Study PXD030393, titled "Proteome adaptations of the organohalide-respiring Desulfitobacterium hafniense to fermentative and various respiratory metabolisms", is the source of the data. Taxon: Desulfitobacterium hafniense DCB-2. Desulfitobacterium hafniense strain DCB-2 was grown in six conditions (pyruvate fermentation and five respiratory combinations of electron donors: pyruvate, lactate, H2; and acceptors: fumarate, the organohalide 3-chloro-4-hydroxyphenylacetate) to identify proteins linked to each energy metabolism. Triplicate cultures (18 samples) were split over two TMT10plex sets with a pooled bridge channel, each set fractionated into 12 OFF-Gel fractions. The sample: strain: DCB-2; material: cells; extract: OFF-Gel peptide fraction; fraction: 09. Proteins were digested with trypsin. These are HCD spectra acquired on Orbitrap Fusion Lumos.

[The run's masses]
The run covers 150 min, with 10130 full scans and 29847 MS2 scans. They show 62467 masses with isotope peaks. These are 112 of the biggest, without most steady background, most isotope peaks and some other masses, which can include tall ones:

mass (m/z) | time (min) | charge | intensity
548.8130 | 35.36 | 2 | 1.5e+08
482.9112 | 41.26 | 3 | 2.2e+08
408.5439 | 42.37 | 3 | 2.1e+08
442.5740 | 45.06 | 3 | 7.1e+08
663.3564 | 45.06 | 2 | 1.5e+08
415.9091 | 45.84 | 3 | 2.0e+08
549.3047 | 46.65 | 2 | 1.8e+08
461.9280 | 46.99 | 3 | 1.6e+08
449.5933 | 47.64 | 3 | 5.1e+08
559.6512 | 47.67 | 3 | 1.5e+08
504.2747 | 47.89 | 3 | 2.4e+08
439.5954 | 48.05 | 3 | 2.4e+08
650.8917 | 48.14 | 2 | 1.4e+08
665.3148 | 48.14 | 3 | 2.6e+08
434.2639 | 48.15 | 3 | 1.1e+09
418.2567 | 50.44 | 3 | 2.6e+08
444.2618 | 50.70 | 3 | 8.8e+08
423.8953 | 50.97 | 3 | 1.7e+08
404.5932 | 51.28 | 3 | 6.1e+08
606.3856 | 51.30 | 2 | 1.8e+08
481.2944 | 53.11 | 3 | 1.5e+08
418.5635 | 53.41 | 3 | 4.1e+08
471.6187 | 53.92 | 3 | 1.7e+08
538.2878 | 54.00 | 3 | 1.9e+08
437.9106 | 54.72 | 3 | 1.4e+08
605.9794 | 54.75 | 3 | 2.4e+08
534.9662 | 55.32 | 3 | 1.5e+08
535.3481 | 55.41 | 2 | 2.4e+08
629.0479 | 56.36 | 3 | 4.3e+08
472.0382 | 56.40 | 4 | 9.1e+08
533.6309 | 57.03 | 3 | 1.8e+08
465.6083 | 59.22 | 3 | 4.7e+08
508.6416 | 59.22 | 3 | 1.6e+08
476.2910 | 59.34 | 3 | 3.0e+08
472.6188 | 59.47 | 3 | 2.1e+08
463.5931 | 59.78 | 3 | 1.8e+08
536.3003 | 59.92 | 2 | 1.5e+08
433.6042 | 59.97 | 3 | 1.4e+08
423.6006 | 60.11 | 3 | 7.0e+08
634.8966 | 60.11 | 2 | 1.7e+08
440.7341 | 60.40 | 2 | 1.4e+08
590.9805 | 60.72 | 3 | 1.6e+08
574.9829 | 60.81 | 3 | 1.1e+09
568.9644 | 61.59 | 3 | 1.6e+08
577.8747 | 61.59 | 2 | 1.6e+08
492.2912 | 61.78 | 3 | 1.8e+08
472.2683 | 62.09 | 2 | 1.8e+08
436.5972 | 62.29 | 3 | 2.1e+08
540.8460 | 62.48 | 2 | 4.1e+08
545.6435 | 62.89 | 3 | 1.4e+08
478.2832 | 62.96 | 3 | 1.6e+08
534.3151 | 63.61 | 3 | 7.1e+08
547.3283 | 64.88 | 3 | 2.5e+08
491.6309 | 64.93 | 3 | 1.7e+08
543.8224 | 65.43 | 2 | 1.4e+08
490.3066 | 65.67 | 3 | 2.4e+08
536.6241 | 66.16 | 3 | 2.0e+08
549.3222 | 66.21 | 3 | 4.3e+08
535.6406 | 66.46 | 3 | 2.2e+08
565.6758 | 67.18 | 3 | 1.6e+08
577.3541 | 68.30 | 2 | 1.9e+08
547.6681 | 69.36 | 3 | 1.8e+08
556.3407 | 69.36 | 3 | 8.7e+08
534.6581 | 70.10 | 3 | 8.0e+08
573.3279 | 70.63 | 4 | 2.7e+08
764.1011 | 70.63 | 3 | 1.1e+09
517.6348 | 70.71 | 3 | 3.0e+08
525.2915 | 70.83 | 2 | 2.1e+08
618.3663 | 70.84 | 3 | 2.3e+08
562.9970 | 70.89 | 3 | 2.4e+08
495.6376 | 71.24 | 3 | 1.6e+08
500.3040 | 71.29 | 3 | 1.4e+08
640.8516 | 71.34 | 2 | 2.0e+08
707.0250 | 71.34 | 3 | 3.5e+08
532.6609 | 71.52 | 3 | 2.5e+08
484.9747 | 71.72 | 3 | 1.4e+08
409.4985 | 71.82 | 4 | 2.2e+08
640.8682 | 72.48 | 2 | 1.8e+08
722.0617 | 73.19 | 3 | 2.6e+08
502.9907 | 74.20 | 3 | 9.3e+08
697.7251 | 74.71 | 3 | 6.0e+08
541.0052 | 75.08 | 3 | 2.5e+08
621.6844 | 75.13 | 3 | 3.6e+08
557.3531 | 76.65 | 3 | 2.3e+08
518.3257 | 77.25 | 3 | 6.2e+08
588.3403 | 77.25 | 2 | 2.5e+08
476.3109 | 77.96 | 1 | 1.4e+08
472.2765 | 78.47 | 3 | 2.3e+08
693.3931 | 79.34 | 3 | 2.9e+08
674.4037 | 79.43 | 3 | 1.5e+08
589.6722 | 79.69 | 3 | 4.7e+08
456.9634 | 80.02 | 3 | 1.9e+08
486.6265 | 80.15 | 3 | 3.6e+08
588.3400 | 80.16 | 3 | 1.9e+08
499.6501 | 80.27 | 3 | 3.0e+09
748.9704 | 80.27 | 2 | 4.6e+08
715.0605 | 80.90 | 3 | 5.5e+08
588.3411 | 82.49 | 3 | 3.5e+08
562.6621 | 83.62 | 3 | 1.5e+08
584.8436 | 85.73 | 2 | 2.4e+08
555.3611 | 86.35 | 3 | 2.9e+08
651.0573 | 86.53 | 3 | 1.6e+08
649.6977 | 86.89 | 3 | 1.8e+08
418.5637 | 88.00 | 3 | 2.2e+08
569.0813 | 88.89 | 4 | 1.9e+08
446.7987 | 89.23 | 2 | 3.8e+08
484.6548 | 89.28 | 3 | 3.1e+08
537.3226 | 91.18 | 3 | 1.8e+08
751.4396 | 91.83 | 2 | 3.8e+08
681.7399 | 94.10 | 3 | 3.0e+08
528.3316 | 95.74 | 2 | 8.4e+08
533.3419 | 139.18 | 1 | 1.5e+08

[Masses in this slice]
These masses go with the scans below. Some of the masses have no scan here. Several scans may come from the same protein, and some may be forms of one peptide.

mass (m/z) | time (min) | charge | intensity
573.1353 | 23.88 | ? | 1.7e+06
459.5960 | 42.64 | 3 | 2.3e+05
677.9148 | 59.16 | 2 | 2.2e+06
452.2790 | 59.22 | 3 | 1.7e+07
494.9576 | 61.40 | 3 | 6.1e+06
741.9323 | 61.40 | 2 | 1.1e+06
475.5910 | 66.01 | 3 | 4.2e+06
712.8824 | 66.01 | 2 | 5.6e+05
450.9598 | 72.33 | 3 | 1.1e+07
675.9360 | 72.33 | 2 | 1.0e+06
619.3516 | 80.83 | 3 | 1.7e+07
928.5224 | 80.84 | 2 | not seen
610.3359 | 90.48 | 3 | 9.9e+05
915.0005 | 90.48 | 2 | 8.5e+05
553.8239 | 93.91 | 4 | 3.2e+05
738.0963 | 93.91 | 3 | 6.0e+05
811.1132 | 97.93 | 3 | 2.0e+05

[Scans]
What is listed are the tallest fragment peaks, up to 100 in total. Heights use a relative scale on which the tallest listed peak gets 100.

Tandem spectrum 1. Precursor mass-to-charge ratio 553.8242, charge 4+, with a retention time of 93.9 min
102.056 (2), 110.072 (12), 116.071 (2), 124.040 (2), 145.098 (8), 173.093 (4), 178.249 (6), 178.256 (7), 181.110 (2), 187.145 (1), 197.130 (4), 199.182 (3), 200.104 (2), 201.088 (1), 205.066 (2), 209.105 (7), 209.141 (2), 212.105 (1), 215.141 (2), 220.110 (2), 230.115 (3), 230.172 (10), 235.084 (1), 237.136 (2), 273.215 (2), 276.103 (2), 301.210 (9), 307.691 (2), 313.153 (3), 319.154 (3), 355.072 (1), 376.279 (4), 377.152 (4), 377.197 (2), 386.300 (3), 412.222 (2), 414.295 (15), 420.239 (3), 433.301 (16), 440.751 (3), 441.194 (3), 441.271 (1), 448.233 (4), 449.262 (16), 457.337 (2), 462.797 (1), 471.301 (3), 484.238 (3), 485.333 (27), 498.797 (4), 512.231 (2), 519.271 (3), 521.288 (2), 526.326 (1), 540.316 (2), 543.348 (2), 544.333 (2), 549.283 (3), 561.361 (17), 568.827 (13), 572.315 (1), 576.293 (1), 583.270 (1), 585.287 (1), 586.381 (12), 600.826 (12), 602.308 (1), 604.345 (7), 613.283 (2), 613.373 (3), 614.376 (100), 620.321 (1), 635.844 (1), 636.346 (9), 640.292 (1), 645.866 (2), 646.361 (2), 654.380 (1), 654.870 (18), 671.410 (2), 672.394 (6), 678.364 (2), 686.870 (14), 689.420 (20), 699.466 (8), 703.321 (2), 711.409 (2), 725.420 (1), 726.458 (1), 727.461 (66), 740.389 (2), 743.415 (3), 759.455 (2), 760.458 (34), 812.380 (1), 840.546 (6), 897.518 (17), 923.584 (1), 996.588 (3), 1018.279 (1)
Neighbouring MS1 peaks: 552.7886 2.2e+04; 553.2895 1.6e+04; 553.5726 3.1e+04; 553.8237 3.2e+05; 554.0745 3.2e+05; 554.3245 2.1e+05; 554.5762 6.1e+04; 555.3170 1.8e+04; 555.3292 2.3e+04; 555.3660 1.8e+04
Assignments: b4+ = 614.38; b5+ = 727.46; y5+ = 760.46; b3+ = 485.33; y4+ = 689.42; y11-CH4SO++ = 654.87; y3+ = 561.36; y6+ = 897.52; y2+ = 433.30; y6++ = 449.26; b2+ = 414.30; y11++ = 686.87; y9-CH4SO++ = 568.83; imm H = 110.07; a4+ = 586.38; y9++ = 600.83; cleaved tag = 230.17; b1+ = 301.21; y10++ = 636.35; a5+ = 699.47; int(TA-CO) = 145.10; int(HA) = 209.11; y10-CH4SO++ = 604.35; y4-NH3+ = 672.39; b6+ = 840.55; int(TAGM[+15.9949]) = 377.15; y1+ = 376.28; y7++ = 498.80; int(TA) = 173.09; int(IT-H2O) = 197.13; int(TAG) = 230.12; y7+ = 996.59; a2+ = 386.30; y6-NH3++ = 440.75; int(GM[+15.9949]VH) = 441.19; y12++ = 743.42; y3-NH3+ = 544.33; y4-H2O+ = 671.41; int(AGM[+15.9949]) = 276.10; int(IT) = 215.14; a1+ = 273.22; int(VH) = 237.14; imm E = 102.06; int(GM[+15.9949]) = 205.07; y8-CH4SO++ = 540.32; y12-CH4SO++ = 711.41; int(VH-CO) = 209.14; int(HA-CO) = 181.11; y3-H2O+ = 543.35; int(AQ) = 200.10; a3+ = 457.34; y8++ = 572.32; int(AE) = 201.09; int(IT-CO) = 187.15; int(TAG-H2O) = 212.11; b7-H2O+ = 923.58
Best hit: [+229.1629]-AIAELITAGM[+15.9949]VHAQQGK[+229.1629]
Assignment confidence: 99%
Next best: none
Source protein: Transcriptional regulator, GntR family (Dhaf_2930, B8FYN0)

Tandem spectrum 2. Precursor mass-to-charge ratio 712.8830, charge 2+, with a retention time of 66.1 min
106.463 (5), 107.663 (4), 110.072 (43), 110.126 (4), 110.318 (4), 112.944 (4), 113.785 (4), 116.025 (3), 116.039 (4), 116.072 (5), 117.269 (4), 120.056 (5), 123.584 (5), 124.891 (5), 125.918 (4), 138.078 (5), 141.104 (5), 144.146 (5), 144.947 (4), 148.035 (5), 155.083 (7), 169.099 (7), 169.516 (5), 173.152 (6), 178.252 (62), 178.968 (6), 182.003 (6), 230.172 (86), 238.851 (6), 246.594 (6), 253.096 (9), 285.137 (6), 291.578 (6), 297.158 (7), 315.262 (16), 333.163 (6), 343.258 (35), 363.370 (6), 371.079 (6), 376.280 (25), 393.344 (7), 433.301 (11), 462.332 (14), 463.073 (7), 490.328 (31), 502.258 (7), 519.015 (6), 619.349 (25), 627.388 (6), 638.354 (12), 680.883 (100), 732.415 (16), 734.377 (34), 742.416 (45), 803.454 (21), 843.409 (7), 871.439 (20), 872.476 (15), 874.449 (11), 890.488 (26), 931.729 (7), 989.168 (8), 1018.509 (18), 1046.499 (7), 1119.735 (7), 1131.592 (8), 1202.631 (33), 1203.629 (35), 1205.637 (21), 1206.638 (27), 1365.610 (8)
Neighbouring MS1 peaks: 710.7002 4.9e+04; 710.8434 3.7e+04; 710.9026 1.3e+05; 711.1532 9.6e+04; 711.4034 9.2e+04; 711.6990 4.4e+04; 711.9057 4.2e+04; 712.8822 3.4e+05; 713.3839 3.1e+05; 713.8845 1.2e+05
Assignments: precursor-CH4SO++ = 680.88; cleaved tag = 230.17; b4+ = 742.42; imm H = 110.07; b1+ = 343.26; y4-CH4SO+ = 734.38; b2+ = 490.33; y3-CH4SO+ = 619.35; y1+ = 376.28; y5-CH4SO+ = 871.44; y6-CH4SO+ = 1018.51; a1+ = 315.26; a2+ = 462.33; b3+ = 627.39
Best hit: [+229.1629]-LFHDC[+57.0215]M[+15.9949]K[+229.1629]
Assignment confidence: 95%
Next best: none
Source protein: DNA primase (dnaG, B8FTY2)

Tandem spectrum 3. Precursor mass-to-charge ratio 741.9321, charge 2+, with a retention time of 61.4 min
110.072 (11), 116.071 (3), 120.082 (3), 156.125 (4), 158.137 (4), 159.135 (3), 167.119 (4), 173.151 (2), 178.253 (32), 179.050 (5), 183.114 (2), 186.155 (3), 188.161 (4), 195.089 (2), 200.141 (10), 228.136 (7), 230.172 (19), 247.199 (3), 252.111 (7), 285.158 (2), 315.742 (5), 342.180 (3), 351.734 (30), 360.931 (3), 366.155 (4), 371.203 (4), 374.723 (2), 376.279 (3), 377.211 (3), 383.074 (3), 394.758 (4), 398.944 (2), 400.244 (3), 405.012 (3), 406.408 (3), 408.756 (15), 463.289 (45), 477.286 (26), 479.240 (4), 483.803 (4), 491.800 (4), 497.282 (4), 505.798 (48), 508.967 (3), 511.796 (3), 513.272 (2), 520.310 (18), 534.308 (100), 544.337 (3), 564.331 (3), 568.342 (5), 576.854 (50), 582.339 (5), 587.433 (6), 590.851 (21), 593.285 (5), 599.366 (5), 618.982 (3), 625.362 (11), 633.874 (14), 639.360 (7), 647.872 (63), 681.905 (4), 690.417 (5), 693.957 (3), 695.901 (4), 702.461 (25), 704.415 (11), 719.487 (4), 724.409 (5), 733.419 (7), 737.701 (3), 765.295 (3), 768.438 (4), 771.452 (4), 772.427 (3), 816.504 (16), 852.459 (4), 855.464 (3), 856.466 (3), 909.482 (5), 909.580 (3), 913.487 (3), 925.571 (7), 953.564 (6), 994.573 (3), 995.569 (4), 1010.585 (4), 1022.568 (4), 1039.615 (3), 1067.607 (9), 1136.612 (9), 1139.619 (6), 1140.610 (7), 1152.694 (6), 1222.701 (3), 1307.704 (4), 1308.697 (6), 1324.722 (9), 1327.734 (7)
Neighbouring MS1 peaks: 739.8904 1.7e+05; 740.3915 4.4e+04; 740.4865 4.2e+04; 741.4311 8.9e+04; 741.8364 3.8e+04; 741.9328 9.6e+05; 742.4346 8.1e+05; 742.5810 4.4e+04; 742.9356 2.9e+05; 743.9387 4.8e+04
Assignments: b6++ = 534.31; b8++ = 647.87; b5++ = 505.80; b2+ = 702.46; b7++ = 590.85; cleaved tag = 230.17; b3+ = 816.50; imm H = 110.07; b9++ = 704.42; b6+ = 1067.61; int(HGG) = 252.11; precursor-NH3++ = 733.42; a4+ = 925.57; int(GGI) = 228.14; b8-NH3++ = 639.36; b1+ = 587.43; b4+ = 953.56; b7-NH3++ = 582.34; b5+ = 1010.59; b5-NH3++ = 497.28; b9-NH3++ = 695.90; int(NHGG) = 366.16; int(GGIN) = 342.18; a6+ = 1039.62; y6-NH3+ = 513.27; y3-H2O+ = 285.16
Best hit: [+229.1629]-K[+229.1629]DNHGGINLG
Assignment confidence: 99%
Next best: none
Source protein: Transcriptional regulator, GntR family (Dhaf_2930, B8FYN0)

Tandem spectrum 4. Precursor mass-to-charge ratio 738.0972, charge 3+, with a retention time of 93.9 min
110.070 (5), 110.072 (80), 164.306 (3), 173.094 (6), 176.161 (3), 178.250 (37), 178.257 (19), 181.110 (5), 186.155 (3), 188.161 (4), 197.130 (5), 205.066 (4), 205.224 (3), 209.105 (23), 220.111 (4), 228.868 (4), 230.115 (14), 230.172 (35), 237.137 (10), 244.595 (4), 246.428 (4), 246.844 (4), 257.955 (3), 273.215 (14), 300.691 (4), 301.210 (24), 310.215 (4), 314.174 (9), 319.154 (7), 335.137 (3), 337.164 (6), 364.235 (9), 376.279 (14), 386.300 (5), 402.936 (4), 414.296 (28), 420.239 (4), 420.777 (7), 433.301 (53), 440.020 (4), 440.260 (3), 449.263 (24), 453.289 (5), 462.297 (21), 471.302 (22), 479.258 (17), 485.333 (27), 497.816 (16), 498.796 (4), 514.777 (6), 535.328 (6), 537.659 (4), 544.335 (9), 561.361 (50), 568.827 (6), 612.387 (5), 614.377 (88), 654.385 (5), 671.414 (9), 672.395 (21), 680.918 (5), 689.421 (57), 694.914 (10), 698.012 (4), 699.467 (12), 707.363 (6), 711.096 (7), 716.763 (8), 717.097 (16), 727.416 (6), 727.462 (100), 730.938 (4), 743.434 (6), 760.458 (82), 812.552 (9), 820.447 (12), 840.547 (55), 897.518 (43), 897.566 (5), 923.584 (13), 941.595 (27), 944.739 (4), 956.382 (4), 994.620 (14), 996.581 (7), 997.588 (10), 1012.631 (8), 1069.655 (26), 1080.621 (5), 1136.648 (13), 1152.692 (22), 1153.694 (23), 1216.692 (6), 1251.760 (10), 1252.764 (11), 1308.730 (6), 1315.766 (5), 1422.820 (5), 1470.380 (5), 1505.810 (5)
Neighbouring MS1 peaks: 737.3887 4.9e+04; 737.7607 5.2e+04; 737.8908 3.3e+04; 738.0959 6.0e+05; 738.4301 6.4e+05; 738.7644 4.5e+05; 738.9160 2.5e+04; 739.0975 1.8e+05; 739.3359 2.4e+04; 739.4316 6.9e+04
Same neutral mass as scan 1, at another charge and at about the same time. The peaks in common include scan 1's y2+, y3+, y4+, y5+, y6+, y6++, y7+ and y7++.
Assignments: b5+ = 727.46; b4+ = 614.38; y5+ = 760.46; imm H = 110.07; y4+ = 689.42; b6+ = 840.55; y2+ = 433.30; y3+ = 561.36; y6+ = 897.52; cleaved tag = 230.17; b2+ = 414.30; b7+ = 941.60; b3+ = 485.33; b9+ = 1069.66; b1+ = 301.21; y6++ = 449.26; int(HA) = 209.11; b10-CH4SO+ M+1 = 1153.69; b10-CH4SO+ = 1152.69; y4-NH3+ = 672.40; precursor-CH4SO+++ M+1 = 717.10; b8-H2O+ = 994.62; int(TAG) = 230.12; a1+ = 273.22; y1+ = 376.28; y9-CH4SO+ = 1136.65; b7-H2O+ = 923.58; a5+ = 699.47; b11-CH4SO+ M+1 = 1252.76; int(VH) = 237.14; b11-CH4SO+ = 1251.76; a6+ = 812.55; y4-H2O+ = 671.41; int(IAE) = 314.17; y3-NH3+ = 544.34; precursor-CH4SO+++ = 716.76; b8+ = 1012.63; y7+ = 996.58; y5-NH3+ = 743.43; int(TA) = 173.09; b10+ = 1216.69; int(HAQ) = 337.16; y11-CH4SO+ = 1308.73; b11+ = 1315.77; a2+ = 386.30; int(HA-CO) = 181.11; int(GM[+15.9949]) = 205.07; y7++ = 498.80
Best hit: [+229.1629]-AIAELITAGM[+15.9949]VHAQQGK[+229.1629]
Assignment confidence: 99%
Next best: none
Source protein: Transcriptional regulator, GntR family (Dhaf_2930, B8FYN0)

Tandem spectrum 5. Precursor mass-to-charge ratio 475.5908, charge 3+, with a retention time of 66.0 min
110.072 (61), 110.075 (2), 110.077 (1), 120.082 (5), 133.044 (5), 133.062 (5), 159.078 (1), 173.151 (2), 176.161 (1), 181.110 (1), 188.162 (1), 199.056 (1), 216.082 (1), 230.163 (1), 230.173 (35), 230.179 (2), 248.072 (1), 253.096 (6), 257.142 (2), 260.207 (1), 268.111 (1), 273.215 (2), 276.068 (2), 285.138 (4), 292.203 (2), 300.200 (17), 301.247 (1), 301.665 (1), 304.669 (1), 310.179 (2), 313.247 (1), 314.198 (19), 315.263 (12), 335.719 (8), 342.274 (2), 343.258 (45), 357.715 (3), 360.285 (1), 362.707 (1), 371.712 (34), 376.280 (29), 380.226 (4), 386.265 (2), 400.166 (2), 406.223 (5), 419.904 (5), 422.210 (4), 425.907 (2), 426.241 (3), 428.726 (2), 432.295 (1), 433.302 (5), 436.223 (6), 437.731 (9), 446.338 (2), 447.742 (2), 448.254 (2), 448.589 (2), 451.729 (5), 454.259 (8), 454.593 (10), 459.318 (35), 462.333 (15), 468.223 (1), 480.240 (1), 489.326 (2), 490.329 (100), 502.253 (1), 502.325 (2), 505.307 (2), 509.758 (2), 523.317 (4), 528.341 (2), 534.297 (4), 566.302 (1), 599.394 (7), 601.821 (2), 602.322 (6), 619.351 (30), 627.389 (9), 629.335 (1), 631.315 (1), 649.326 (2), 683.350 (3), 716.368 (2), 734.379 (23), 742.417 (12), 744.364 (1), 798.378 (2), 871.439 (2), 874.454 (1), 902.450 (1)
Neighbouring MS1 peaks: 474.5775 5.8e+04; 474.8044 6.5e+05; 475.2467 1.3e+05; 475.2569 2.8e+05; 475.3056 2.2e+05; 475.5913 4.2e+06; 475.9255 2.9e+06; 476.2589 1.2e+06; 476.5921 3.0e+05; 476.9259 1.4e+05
The same neutral mass as scan 2, in a different charge state and at about the same time. The peaks in common include scan 2's b1+, b2+, b3+, b4+ and y1+.
Assignments: b2+ = 490.33; imm H = 110.07; b1+ = 343.26; y2-CH4SO+ = 459.32; cleaved tag = 230.17; b4++ = 371.71; y3-CH4SO+ = 619.35; y1+ = 376.28; y4-CH4SO+ = 734.38; b3++ = 314.20; a2+ = 462.33; b4+ = 742.42; a1+ = 315.26; precursor-CH4SO+++ M+1 = 454.59; b3+ = 627.39; precursor-CH4SO+++ = 454.26; a3+ = 599.39; int(HD) = 253.10; y5-CH4SO++ = 436.22; b5++ = 451.73; imm C(cam) = 133.04; imm F = 120.08; y2+ = 523.32; int(FH) = 285.14; y3+ = 683.35; int(FHD) = 400.17; int(DC[+57.0215]) = 276.07; y4+ = 798.38; int(FH-CO) = 257.14; y5-CH4SO+ = 871.44; y2-H2O+ = 505.31; y5++ = 468.22; int(DC[+57.0215]-CO) = 248.07; b5+ = 902.45; a5+ = 874.45; b4-H2O++ = 362.71
Best hit: [+229.1629]-LFHDC[+57.0215]M[+15.9949]K[+229.1629]
Assignment confidence: 99%
Next best: none
Source protein: DNA primase (dnaG, B8FTY2)

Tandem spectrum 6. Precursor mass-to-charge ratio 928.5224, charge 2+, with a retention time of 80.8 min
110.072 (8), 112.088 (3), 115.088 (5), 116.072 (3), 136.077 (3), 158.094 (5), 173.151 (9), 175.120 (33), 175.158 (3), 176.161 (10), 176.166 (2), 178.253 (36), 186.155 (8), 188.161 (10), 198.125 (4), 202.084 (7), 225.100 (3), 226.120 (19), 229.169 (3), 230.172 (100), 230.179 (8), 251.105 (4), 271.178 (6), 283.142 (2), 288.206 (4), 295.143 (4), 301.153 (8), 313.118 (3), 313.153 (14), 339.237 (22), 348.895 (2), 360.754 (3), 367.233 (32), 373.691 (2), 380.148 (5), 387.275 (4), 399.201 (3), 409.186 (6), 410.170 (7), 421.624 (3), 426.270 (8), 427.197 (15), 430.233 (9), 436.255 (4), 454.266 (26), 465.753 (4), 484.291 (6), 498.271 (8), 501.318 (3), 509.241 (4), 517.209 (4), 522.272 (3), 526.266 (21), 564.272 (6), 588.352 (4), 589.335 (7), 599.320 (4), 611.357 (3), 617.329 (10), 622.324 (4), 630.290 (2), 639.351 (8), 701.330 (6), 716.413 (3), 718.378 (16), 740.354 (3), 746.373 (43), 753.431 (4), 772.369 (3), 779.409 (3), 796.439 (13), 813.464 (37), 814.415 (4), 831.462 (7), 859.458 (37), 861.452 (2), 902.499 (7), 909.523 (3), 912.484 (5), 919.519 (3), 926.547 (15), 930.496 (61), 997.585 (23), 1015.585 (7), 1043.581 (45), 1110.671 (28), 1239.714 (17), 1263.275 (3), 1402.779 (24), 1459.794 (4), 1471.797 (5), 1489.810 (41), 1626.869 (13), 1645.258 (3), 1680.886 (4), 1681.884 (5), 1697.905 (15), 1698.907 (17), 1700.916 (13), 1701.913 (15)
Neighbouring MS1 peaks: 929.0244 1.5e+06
Assignments: cleaved tag = 230.17; b6+ = 930.50; b7+ = 1043.58; b4+ = 746.37; y13+ = 1489.81; b5+ = 859.46; y7+ = 813.46; y1+ = 175.12; b1+ = 367.23; y10+ = 1110.67; b2+ = 454.27; y12+ = 1402.78; y9+ = 997.59; a1+ = 339.24; int(PQSNV) = 526.27; int(PQ) = 226.12; y11+ = 1239.71; a4+ = 718.38; int(PQSN) = 427.20; y8+ = 926.55; int(PQS) = 313.15; y7-NH3+ = 796.44; b3+ = 617.33; a2+ = 426.27; int(PQSNVI) = 639.35; imm H = 110.07; int(SNV) = 301.15; a5+ = 831.46; a7+ = 1015.59; int(SN) = 202.08; a3+ = 589.34; a6+ = 902.50; y4-NH3+ = 484.29; y2-NH3+ = 271.18; y1-NH3+ = 158.09; b6-H2O+ = 912.48; int(SYE) = 380.15; y13-H2O+ = 1471.80; int(SY) = 251.11; int(PQS-H2O) = 295.14; b3-H2O+ = 599.32; y2+ = 288.21; y5+ = 588.35; b2-H2O+ = 436.26; y3+ = 387.28; int(PQ-CO) = 198.13; y8-NH3+ = 909.52; imm R-NH3 = 112.09; precursor-H2O++ = 919.52; imm Y = 136.08; y11-H2O++ = 611.36; y6+ = 716.41; y4+ = 501.32; int(SNV-H2O) = 283.14
Best hit: [+229.1629]-HSYELALPQSNVIR
Assignment confidence: 99%
Next best: none
Source protein: Phosphoglucomutase (Dhaf_2815, B8FXC0)

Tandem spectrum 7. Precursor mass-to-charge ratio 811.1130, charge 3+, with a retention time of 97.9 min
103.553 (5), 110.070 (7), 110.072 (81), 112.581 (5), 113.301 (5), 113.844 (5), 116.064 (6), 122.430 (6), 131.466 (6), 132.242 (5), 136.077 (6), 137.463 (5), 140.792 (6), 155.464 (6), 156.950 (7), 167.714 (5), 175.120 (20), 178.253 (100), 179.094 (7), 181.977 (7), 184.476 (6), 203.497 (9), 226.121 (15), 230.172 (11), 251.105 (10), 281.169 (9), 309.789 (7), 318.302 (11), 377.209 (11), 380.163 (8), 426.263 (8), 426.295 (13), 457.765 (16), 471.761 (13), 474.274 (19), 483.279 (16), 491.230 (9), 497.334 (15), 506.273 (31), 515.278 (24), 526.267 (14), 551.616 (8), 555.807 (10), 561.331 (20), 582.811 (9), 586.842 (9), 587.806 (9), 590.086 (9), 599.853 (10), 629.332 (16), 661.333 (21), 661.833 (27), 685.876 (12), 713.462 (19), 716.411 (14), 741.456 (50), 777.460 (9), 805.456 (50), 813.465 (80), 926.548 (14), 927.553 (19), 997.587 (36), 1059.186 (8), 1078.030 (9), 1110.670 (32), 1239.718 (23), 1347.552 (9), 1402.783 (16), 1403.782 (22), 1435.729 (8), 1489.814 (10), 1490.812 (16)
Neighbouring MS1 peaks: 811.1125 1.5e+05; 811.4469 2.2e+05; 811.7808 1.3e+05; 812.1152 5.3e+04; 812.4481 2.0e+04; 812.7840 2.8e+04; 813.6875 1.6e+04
Relative to scan 6, this peptide measures about 575.29 Da heavier. The peaks in common include that scan's y6+, y7+, y8+, y9+, y10+, y11+, y12+ and y13+.
Assignments: imm H = 110.07; y7+ = 813.47; b5-CH4SO+ = 741.46; b5+ = 805.46; y9+ = 997.59; y10+ = 1110.67; b7-H2O++ = 506.27; b9++ M+1 = 661.83; b7++ = 515.28; y11+ = 1239.72; y12+ M+1 = 1403.78; b9++ = 661.33; y1+ = 175.12; b3+ = 561.33; y12+ = 1402.78; y13+ M+1 = 1490.81; b3-CH4SO+ = 497.33; int(PQ) = 226.12; int(PQSNV) = 526.27; y6+ = 716.41; y8+ = 926.55; b2-CH4SO+ = 426.30; b6++ = 471.76; b1+ = 377.21; cleaved tag = 230.17; y13+ = 1489.81; int(SY) = 251.11; a5+ = 777.46; b8-H2O++ = 587.81; imm Y = 136.08
Best hit: [+229.1629]-M[+15.9949]IAPFHSYELALPQSNVIR
Assignment confidence: 99%
Next best: none
Source protein: Phosphoglucomutase (Dhaf_2815, B8FXC0)

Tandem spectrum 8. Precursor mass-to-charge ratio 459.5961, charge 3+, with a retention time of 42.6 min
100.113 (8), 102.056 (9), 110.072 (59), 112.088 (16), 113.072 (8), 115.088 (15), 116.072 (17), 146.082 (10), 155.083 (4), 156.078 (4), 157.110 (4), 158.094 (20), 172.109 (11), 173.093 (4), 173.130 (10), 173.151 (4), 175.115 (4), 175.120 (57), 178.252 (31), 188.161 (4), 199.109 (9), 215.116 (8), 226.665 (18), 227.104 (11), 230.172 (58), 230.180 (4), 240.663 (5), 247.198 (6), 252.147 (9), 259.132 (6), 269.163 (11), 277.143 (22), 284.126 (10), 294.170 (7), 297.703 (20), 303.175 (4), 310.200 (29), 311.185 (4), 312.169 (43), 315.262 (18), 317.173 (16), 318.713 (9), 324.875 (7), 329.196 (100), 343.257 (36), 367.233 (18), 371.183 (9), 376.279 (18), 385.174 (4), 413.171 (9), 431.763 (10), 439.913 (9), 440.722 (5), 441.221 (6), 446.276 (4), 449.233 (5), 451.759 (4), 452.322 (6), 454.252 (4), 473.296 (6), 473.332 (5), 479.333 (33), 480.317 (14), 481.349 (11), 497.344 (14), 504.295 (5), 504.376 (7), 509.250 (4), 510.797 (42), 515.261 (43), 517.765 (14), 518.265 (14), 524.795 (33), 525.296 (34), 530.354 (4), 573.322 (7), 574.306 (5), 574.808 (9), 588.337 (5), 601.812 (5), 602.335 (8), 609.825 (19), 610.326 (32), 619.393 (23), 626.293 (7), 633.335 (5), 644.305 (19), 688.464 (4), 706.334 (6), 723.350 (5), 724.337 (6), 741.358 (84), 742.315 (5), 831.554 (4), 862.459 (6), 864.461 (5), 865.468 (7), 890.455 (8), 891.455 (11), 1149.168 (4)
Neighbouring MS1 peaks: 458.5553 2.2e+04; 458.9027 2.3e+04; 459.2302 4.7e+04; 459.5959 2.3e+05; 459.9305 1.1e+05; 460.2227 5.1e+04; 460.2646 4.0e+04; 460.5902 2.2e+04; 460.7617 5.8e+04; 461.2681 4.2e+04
Assignments: y3+ = 329.20; y7+ = 741.36; imm H = 110.07; cleaved tag = 230.17; y1+ = 175.12; y3-NH3+ = 312.17; y5+ = 515.26; b1+ = 343.26; b7++ M+1 = 525.30; b7++ = 524.80; b3-NH3++ = 310.20; b3-NH3+ = 619.39; y1-NH3+ = 158.09; y6+ = 644.31; a1+ = 315.26; imm R-NH3 = 112.09; y9++ = 517.77; y9++ M+1 = 518.27; b2+ = 480.32; int(PE) = 227.10; b5++ = 431.76; int(PEG) = 284.13; int(PE-CO) = 199.11; y7++ = 371.18; b3++ = 318.71; imm E = 102.06; int(PEGE) = 413.17; y2-NH3+ = 215.12; int(HR) = 294.17; y6-H2O+ = 626.29; b8++ = 573.32; a2+ = 452.32; y7-NH3+ = 724.34; b2++ = 240.66; y7-H2O+ = 723.35; y8++ = 449.23; y8-NH3++ = 440.72; b6-NH3++ = 451.76; y1-H2O+ = 157.11; y9-NH3++ = 509.25; y3-H2O+ = 311.19; int(PG) = 155.08
Best hit: [+229.1629]-LHRPEGEPGR
Assignment confidence: 99%
Next best: none
Source protein: DNA primase (dnaG, B8FTY2)

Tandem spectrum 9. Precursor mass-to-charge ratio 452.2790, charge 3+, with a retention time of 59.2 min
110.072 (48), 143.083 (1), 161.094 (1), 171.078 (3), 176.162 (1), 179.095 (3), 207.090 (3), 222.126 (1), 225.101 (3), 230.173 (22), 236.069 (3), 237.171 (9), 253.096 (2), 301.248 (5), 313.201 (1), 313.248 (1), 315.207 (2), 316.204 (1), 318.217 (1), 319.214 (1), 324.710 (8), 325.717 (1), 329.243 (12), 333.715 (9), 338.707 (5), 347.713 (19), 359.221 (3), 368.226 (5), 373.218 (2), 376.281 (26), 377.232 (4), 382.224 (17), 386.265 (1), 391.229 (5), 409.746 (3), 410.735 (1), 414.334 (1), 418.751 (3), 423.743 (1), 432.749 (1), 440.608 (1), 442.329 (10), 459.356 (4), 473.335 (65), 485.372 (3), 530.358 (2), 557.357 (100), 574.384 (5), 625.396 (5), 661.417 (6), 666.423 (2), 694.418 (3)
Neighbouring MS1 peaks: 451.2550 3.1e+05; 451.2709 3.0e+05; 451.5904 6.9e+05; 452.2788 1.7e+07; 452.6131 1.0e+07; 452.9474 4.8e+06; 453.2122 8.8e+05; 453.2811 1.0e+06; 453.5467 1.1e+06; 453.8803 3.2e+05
Assignments: b3+ = 557.36; y2+ = 473.34; imm H = 110.07; y1+ = 376.28; cleaved tag = 230.17; b4++ = 347.71; b5-H2O++ = 382.22; b1+ = 329.24; b2+ = 442.33; y2++ = 237.17; y4+ = 661.42; a1+ = 301.25; y3+ = 574.38; b4-H2O++ = 338.71; b5++ = 391.23; int(HS) = 225.10; b4+ = 694.42; int(HS-H2O) = 207.09; a4+ = 666.42; int(DH) = 253.10; b6-H2O++ = 432.75; a2+ = 414.33
Best hit: [+229.1629]-VLDHSTPK[+229.1629]
Assignment confidence: 99%
Next best: none
Source protein: DNA primase (dnaG, B8FTY2)

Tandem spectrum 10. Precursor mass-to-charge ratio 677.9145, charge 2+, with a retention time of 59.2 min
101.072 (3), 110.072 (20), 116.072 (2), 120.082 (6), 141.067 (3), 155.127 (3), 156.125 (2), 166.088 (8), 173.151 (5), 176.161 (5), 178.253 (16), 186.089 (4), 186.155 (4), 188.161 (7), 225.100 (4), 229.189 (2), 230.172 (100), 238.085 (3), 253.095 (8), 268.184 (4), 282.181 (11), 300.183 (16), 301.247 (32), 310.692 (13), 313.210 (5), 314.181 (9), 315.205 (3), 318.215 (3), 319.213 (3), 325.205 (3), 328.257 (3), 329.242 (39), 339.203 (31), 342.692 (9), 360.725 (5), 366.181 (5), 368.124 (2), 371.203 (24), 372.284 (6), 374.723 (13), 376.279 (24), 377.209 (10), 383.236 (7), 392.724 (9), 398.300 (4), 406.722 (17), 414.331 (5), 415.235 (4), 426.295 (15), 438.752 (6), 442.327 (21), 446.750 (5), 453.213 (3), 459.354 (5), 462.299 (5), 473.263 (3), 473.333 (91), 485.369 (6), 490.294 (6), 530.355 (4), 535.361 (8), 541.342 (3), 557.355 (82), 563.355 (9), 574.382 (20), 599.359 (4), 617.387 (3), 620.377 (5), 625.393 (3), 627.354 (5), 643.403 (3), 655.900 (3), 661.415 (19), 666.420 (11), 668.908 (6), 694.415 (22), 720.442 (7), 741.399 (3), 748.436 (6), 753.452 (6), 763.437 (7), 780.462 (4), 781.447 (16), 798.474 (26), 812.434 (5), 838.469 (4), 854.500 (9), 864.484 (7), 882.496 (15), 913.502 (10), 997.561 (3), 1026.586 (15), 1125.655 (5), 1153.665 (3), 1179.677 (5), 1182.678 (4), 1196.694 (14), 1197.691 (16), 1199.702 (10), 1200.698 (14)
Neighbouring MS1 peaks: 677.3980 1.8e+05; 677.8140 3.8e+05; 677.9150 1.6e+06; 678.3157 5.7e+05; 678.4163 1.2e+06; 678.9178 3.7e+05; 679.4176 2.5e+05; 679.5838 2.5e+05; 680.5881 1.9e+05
The same neutral mass as scan 9, at another charge and at about the same time. Shared peaks include scan 9's b1+, b2+, b3+, b4+, y1+, y2+, y3+ and y4+.
Assignments: cleaved tag = 230.17; y2+ = 473.33; b3+ = 557.36; b1+ = 329.24; a1+ = 301.25; y5+ = 798.47; y1+ = 376.28; b4+ = 694.42; b2+ = 442.33; y3+ = 574.38; imm H = 110.07; y4+ = 661.42; b5+ = 781.45; b6+ = 882.50; y7+ = 1026.59; a4+ = 666.42; y6+ = 913.50; a6+ = 854.50; int(DH) = 253.10; b6-H2O+ = 864.48; b5-H2O+ = 763.44; a5+ = 753.45; precursor-H2O++ = 668.91; a2+ = 414.33; int(LDH) = 366.18; y5-H2O+ = 780.46; int(HS) = 225.10; y4-H2O+ = 643.40; int(LDHS) = 453.21
Best hit: [+229.1629]-VLDHSTPK[+229.1629]
Assignment confidence: 99%
Next best: none
Source protein: DNA primase (dnaG, B8FTY2)

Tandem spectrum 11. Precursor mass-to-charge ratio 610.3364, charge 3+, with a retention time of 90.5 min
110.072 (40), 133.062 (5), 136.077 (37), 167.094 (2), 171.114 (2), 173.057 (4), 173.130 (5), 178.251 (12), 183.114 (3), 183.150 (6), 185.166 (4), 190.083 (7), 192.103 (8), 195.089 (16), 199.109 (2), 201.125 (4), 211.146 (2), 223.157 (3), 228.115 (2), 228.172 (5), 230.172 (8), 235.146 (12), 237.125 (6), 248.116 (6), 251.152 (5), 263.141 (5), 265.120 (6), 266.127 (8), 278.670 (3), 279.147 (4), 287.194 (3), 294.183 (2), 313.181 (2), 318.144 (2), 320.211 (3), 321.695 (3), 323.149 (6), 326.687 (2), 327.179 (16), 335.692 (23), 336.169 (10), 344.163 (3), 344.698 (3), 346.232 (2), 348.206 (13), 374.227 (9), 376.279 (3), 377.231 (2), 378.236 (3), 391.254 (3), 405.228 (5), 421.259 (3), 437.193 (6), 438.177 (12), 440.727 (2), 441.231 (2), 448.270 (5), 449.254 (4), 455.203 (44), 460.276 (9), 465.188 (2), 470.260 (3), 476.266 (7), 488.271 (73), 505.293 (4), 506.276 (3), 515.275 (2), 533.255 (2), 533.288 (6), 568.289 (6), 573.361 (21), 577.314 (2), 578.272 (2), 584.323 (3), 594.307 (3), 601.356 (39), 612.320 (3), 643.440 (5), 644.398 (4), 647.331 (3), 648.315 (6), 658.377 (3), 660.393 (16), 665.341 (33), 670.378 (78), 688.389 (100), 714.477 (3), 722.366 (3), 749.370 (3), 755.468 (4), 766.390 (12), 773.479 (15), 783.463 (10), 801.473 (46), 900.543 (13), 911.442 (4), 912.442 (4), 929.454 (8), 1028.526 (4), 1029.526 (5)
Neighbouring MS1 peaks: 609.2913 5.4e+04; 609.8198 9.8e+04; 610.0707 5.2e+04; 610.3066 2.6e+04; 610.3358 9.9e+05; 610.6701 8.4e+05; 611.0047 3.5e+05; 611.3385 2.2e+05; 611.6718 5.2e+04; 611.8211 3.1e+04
Assignments: b5+ = 688.39; b5-H2O+ = 670.38; b3+ = 488.27; b6+ = 801.47; y5+ = 455.20; imm H = 110.07; b4+ = 601.36; imm Y = 136.08; y7+ = 665.34; a4+ = 573.36; int(HG) = 195.09; a5+ = 660.39; a6+ = 773.48; int(PLH) = 348.21; b7+ = 900.54; int(VY-CO) = 235.15; y8+ = 766.39; y5-NH3+ = 438.18; b6-H2O+ = 783.46; a3+ = 460.28; b2+ = 374.23; int(HGA) = 266.13; cleaved tag = 230.17; y9+ = 929.45; int(PLHGA) = 476.27; y2+ = 190.08; int(PLHGAG) = 533.29; int(YT) = 265.12; int(PL-CO) = 183.15; y6+ = 568.29; y7-NH3+ = 648.32; int(HGAG) = 323.15; int(YT-CO) = 237.13; int(PLHG) = 405.23; y1+ = 133.06; int(LH) = 251.15; int(LS-CO) = 173.13; y10+ M+1 = 1029.53; int(VY) = 263.14; y2-NH3+ = 173.06; y10+ = 1028.53; int(TPLH) = 449.25; int(LS) = 201.13; y9-H2O+ M+1 = 912.44; y9-H2O+ = 911.44; b3-H2O+ = 470.26; int(LS-H2O) = 183.11; int(LH-CO) = 223.16; b1+ = 287.19; y8-NH3+ = 749.37; b4-NH3+ = 584.32; int(HG-CO) = 167.09; y4+ = 318.14; a2+ = 346.23; int(TP-CO) = 171.11; int(PL) = 211.15; int(TP) = 199.11
Best hit: [+229.1629]-GSNLSIVYTPLHGAGN
Assignment confidence: 99%
Next best: none
Source protein: Phosphoglucomutase (Dhaf_2815, B8FXC0)

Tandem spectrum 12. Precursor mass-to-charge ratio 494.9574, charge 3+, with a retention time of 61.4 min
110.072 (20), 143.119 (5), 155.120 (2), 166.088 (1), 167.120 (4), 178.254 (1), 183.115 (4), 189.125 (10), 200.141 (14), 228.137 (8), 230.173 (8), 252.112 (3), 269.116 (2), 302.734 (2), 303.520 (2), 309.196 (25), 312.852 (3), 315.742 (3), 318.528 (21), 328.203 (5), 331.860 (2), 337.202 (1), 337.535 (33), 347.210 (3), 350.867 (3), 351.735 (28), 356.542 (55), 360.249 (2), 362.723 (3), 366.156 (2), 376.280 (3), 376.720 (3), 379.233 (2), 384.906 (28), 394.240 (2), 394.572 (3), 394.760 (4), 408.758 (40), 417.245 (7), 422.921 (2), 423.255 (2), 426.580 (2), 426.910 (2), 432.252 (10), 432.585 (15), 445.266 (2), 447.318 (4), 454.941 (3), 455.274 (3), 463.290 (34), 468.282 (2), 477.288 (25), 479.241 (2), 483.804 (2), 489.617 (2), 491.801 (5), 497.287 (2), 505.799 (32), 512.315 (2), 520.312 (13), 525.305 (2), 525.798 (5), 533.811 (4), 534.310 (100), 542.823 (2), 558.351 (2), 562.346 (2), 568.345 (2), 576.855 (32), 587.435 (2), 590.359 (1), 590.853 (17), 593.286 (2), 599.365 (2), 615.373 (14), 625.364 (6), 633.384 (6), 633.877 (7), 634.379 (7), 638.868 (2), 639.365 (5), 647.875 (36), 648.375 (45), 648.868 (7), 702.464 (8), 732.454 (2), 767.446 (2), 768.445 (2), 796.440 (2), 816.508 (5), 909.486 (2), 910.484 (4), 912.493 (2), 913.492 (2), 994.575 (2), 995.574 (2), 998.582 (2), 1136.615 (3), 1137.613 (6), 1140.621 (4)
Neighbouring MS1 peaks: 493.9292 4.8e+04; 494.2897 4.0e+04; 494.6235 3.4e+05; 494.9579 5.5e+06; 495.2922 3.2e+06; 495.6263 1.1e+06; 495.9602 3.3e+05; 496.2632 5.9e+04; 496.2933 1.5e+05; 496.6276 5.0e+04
The same neutral mass as scan 3, at another charge and at about the same time. Shared peaks include scan 3's b1+, b2+, b3+, b5++, b6++, b7++ and b8++.
Assignments: b6++ = 534.31; b8++ M+1 = 648.38; b3++ = 408.76; b8++ = 647.88; b5++ = 505.80; b2++ = 351.74; b4++ = 477.29; imm H = 110.07; b7++ = 590.85; y2+ = 189.13; b2+ = 702.46; int(GGI) = 228.14; cleaved tag = 230.17; b6-NH3++ = 525.80; b8-NH3++ = 639.37; b3+ = 816.51; int(HGG) = 252.11; b5-NH3++ = 497.29; b1+ = 587.44; b6-H2O++ = 525.31; int(NHGG) = 366.16; b4-H2O++ = 468.28; b8-H2O++ = 638.87
Best hit: [+229.1629]-K[+229.1629]DNHGGINLG
Assignment confidence: 99%
Next best: none
Source protein: Transcriptional regulator, GntR family (Dhaf_2930, B8FYN0)

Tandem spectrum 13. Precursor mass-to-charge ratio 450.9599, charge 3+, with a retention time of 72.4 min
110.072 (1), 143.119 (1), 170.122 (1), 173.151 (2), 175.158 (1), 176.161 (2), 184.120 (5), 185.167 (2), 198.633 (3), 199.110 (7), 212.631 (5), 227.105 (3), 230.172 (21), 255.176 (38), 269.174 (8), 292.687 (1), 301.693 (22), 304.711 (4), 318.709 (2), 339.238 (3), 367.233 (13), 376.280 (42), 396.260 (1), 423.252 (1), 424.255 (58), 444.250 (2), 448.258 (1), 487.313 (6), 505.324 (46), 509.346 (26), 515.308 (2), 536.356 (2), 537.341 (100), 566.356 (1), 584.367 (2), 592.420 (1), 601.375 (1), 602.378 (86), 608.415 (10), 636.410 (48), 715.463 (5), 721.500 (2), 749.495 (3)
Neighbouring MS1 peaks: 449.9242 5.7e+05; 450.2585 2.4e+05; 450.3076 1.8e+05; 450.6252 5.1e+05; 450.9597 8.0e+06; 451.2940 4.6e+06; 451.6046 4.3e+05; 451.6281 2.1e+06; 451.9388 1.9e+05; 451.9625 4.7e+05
Assignments: b3+ = 537.34; y3+ = 602.38; b2+ = 424.26; b4+ = 636.41; y2+ = 505.32; y1+ = 376.28; a3+ = 509.35; y3++ = 301.69; cleaved tag = 230.17; b1+ = 367.23; a4+ = 608.42; b3++ = 269.17; int(PE-CO) = 199.11; y2-H2O+ = 487.31; b2++ = 212.63; y4+ = 715.46; b1++ = 184.12; b5+ = 749.50; a1+ = 339.24; int(PE) = 227.11; b4++ = 318.71; a5+ = 721.50; y3-H2O+ = 584.37; a2+ = 396.26; y3-H2O++ = 292.69; imm H = 110.07
Best hit: [+229.1629]-HGIVLPEK[+229.1629]
Assignment confidence: 99%
Next best: none
Source protein: DNA primase (dnaG, B8FTY2)

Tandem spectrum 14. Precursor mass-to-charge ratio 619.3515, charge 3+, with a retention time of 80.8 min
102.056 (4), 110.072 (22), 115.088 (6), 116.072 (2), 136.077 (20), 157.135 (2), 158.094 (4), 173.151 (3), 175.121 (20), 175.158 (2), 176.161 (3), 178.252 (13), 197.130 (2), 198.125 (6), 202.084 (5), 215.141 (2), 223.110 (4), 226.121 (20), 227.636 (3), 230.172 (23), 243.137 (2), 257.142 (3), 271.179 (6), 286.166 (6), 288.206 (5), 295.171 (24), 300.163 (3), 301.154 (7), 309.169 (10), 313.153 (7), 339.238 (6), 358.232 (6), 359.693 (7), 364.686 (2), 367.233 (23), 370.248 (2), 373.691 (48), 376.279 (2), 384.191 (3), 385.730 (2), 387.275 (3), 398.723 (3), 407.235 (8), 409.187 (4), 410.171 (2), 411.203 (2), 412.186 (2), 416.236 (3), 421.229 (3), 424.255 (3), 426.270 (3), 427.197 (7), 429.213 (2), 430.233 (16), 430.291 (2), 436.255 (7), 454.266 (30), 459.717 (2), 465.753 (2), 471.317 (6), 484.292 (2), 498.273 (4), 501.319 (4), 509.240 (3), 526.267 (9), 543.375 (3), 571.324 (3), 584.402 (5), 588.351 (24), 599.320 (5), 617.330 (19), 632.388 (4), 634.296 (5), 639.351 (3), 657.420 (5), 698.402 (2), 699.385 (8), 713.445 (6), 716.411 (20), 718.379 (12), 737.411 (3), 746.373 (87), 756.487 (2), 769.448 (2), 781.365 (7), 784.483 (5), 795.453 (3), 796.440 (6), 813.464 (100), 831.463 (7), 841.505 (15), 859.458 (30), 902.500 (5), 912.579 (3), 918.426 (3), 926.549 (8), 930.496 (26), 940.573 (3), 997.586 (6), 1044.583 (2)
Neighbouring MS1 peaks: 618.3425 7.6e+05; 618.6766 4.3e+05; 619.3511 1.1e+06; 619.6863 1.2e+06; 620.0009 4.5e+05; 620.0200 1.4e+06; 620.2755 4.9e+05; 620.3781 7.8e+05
The same neutral mass as scan 6, in a different charge state and at about the same time. The peaks in common include scan 6's y2+, y3+, y4+, y5+, y6+, y7+, y8+ and y9+.
Assignments: y7+ = 813.46; b4+ = 746.37; b4++ = 373.69; b2+ = 454.27; b5+ = 859.46; b6+ = 930.50; y5+ = 588.35; cleaved tag = 230.17; b1+ = 367.23; imm H = 110.07; y1+ = 175.12; int(PQ) = 226.12; imm Y = 136.08; y6+ = 716.41; b3+ = 617.33; b5++ = 430.23; a4+ = 718.38; b3++ = 309.17; int(PQSNV) = 526.27; y7++ = 407.24; y6-NH3+ = 699.39; y8+ = 926.55; a5+ = 831.46; int(PQSN) = 427.20; b2-H2O+ = 436.26; int(PQS) = 313.15; int(SNV) = 301.15; y5-NH3++ = 286.17; y7-NH3+ = 796.44; y9+ = 997.59; y2-NH3+ = 271.18; a1+ = 339.24; int(PQ-CO) = 198.13; int(SN) = 202.08; b3-H2O+ = 599.32; y2+ = 288.21; a6+ = 902.50; imm E = 102.06; y4+ = 501.32; y1-NH3+ = 158.09; y7-H2O+ = 795.45; b3-H2O++ = 300.16; b2++ = 227.64; y7-NH3++ = 398.72; int(PQSNVI) = 639.35; a2+ = 426.27; b5-H2O++ = 421.23; y3+ = 387.28; y5-NH3+ = 571.32; y4-NH3+ = 484.29; y6-H2O+ = 698.40; int(EL) = 243.14; int(EL-CO) = 215.14; b6++ = 465.75; y3-NH3+ = 370.25; b4-H2O++ = 364.69; int(QSNV) = 429.21
Best hit: [+229.1629]-HSYELALPQSNVIR
Assignment confidence: 99%
Next best: none
Source protein: Phosphoglucomutase (Dhaf_2815, B8FXC0)

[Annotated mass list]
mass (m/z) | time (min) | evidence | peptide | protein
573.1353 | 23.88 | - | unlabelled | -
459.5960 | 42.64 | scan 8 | [+229.1629]-LHRPEGEPGR | dnaG
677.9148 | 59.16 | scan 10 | [+229.1629]-VLDHSTPK[+229.1629] | dnaG
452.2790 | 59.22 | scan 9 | [+229.1629]-VLDHSTPK[+229.1629] | dnaG
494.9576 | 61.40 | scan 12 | [+229.1629]-K[+229.1629]DNHGGINLG | Transcriptional regulator, GntR family (B8FYN0)
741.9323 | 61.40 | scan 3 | [+229.1629]-K[+229.1629]DNHGGINLG | Transcriptional regulator, GntR family (B8FYN0)
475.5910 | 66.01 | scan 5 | [+229.1629]-LFHDC[+57.0215]M[+15.9949]K[+229.1629] | dnaG
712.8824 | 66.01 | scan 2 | [+229.1629]-LFHDC[+57.0215]M[+15.9949]K[+229.1629] | dnaG
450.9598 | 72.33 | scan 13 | [+229.1629]-HGIVLPEK[+229.1629] | dnaG
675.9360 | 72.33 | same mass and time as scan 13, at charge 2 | [+229.1629]-HGIVLPEK[+229.1629] | dnaG
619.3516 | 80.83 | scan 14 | [+229.1629]-HSYELALPQSNVIR | Phosphoglucomutase (B8FXC0)
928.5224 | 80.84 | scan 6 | [+229.1629]-HSYELALPQSNVIR | Phosphoglucomutase (B8FXC0)
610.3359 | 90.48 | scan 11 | [+229.1629]-GSNLSIVYTPLHGAGN | Phosphoglucomutase (B8FXC0)
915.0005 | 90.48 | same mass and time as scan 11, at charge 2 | [+229.1629]-GSNLSIVYTPLHGAGN | Phosphoglucomutase (B8FXC0)
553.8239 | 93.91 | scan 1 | [+229.1629]-AIAELITAGM[+15.9949]VHAQQGK[+229.1629] | Transcriptional regulator, GntR family (B8FYN0)
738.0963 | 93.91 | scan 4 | [+229.1629]-AIAELITAGM[+15.9949]VHAQQGK[+229.1629] | Transcriptional regulator, GntR family (B8FYN0)
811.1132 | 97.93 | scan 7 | [+229.1629]-M[+15.9949]IAPFHSYELALPQSNVIR | Phosphoglucomutase (B8FXC0)

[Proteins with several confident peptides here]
- Scans 1, 3, 4 and 12: 2 peptides of Transcriptional regulator, GntR family (Dhaf_2930, B8FYN0). These scans cover residues 58-74 and 250-259 of its 259 residues.
- Scans 2, 5, 8, 9, 10 and 13: 4 peptides of DNA primase (dnaG, B8FTY2). These scans cover residues 93-100, 132-141, 228-235 and 562-568 of its 614 residues.
- Scans 6, 7, 11 and 14: 3 peptides of Phosphoglucomutase (Dhaf_2815, B8FXC0). These scans cover residues 227-242 and 506-524 of its 575 residues.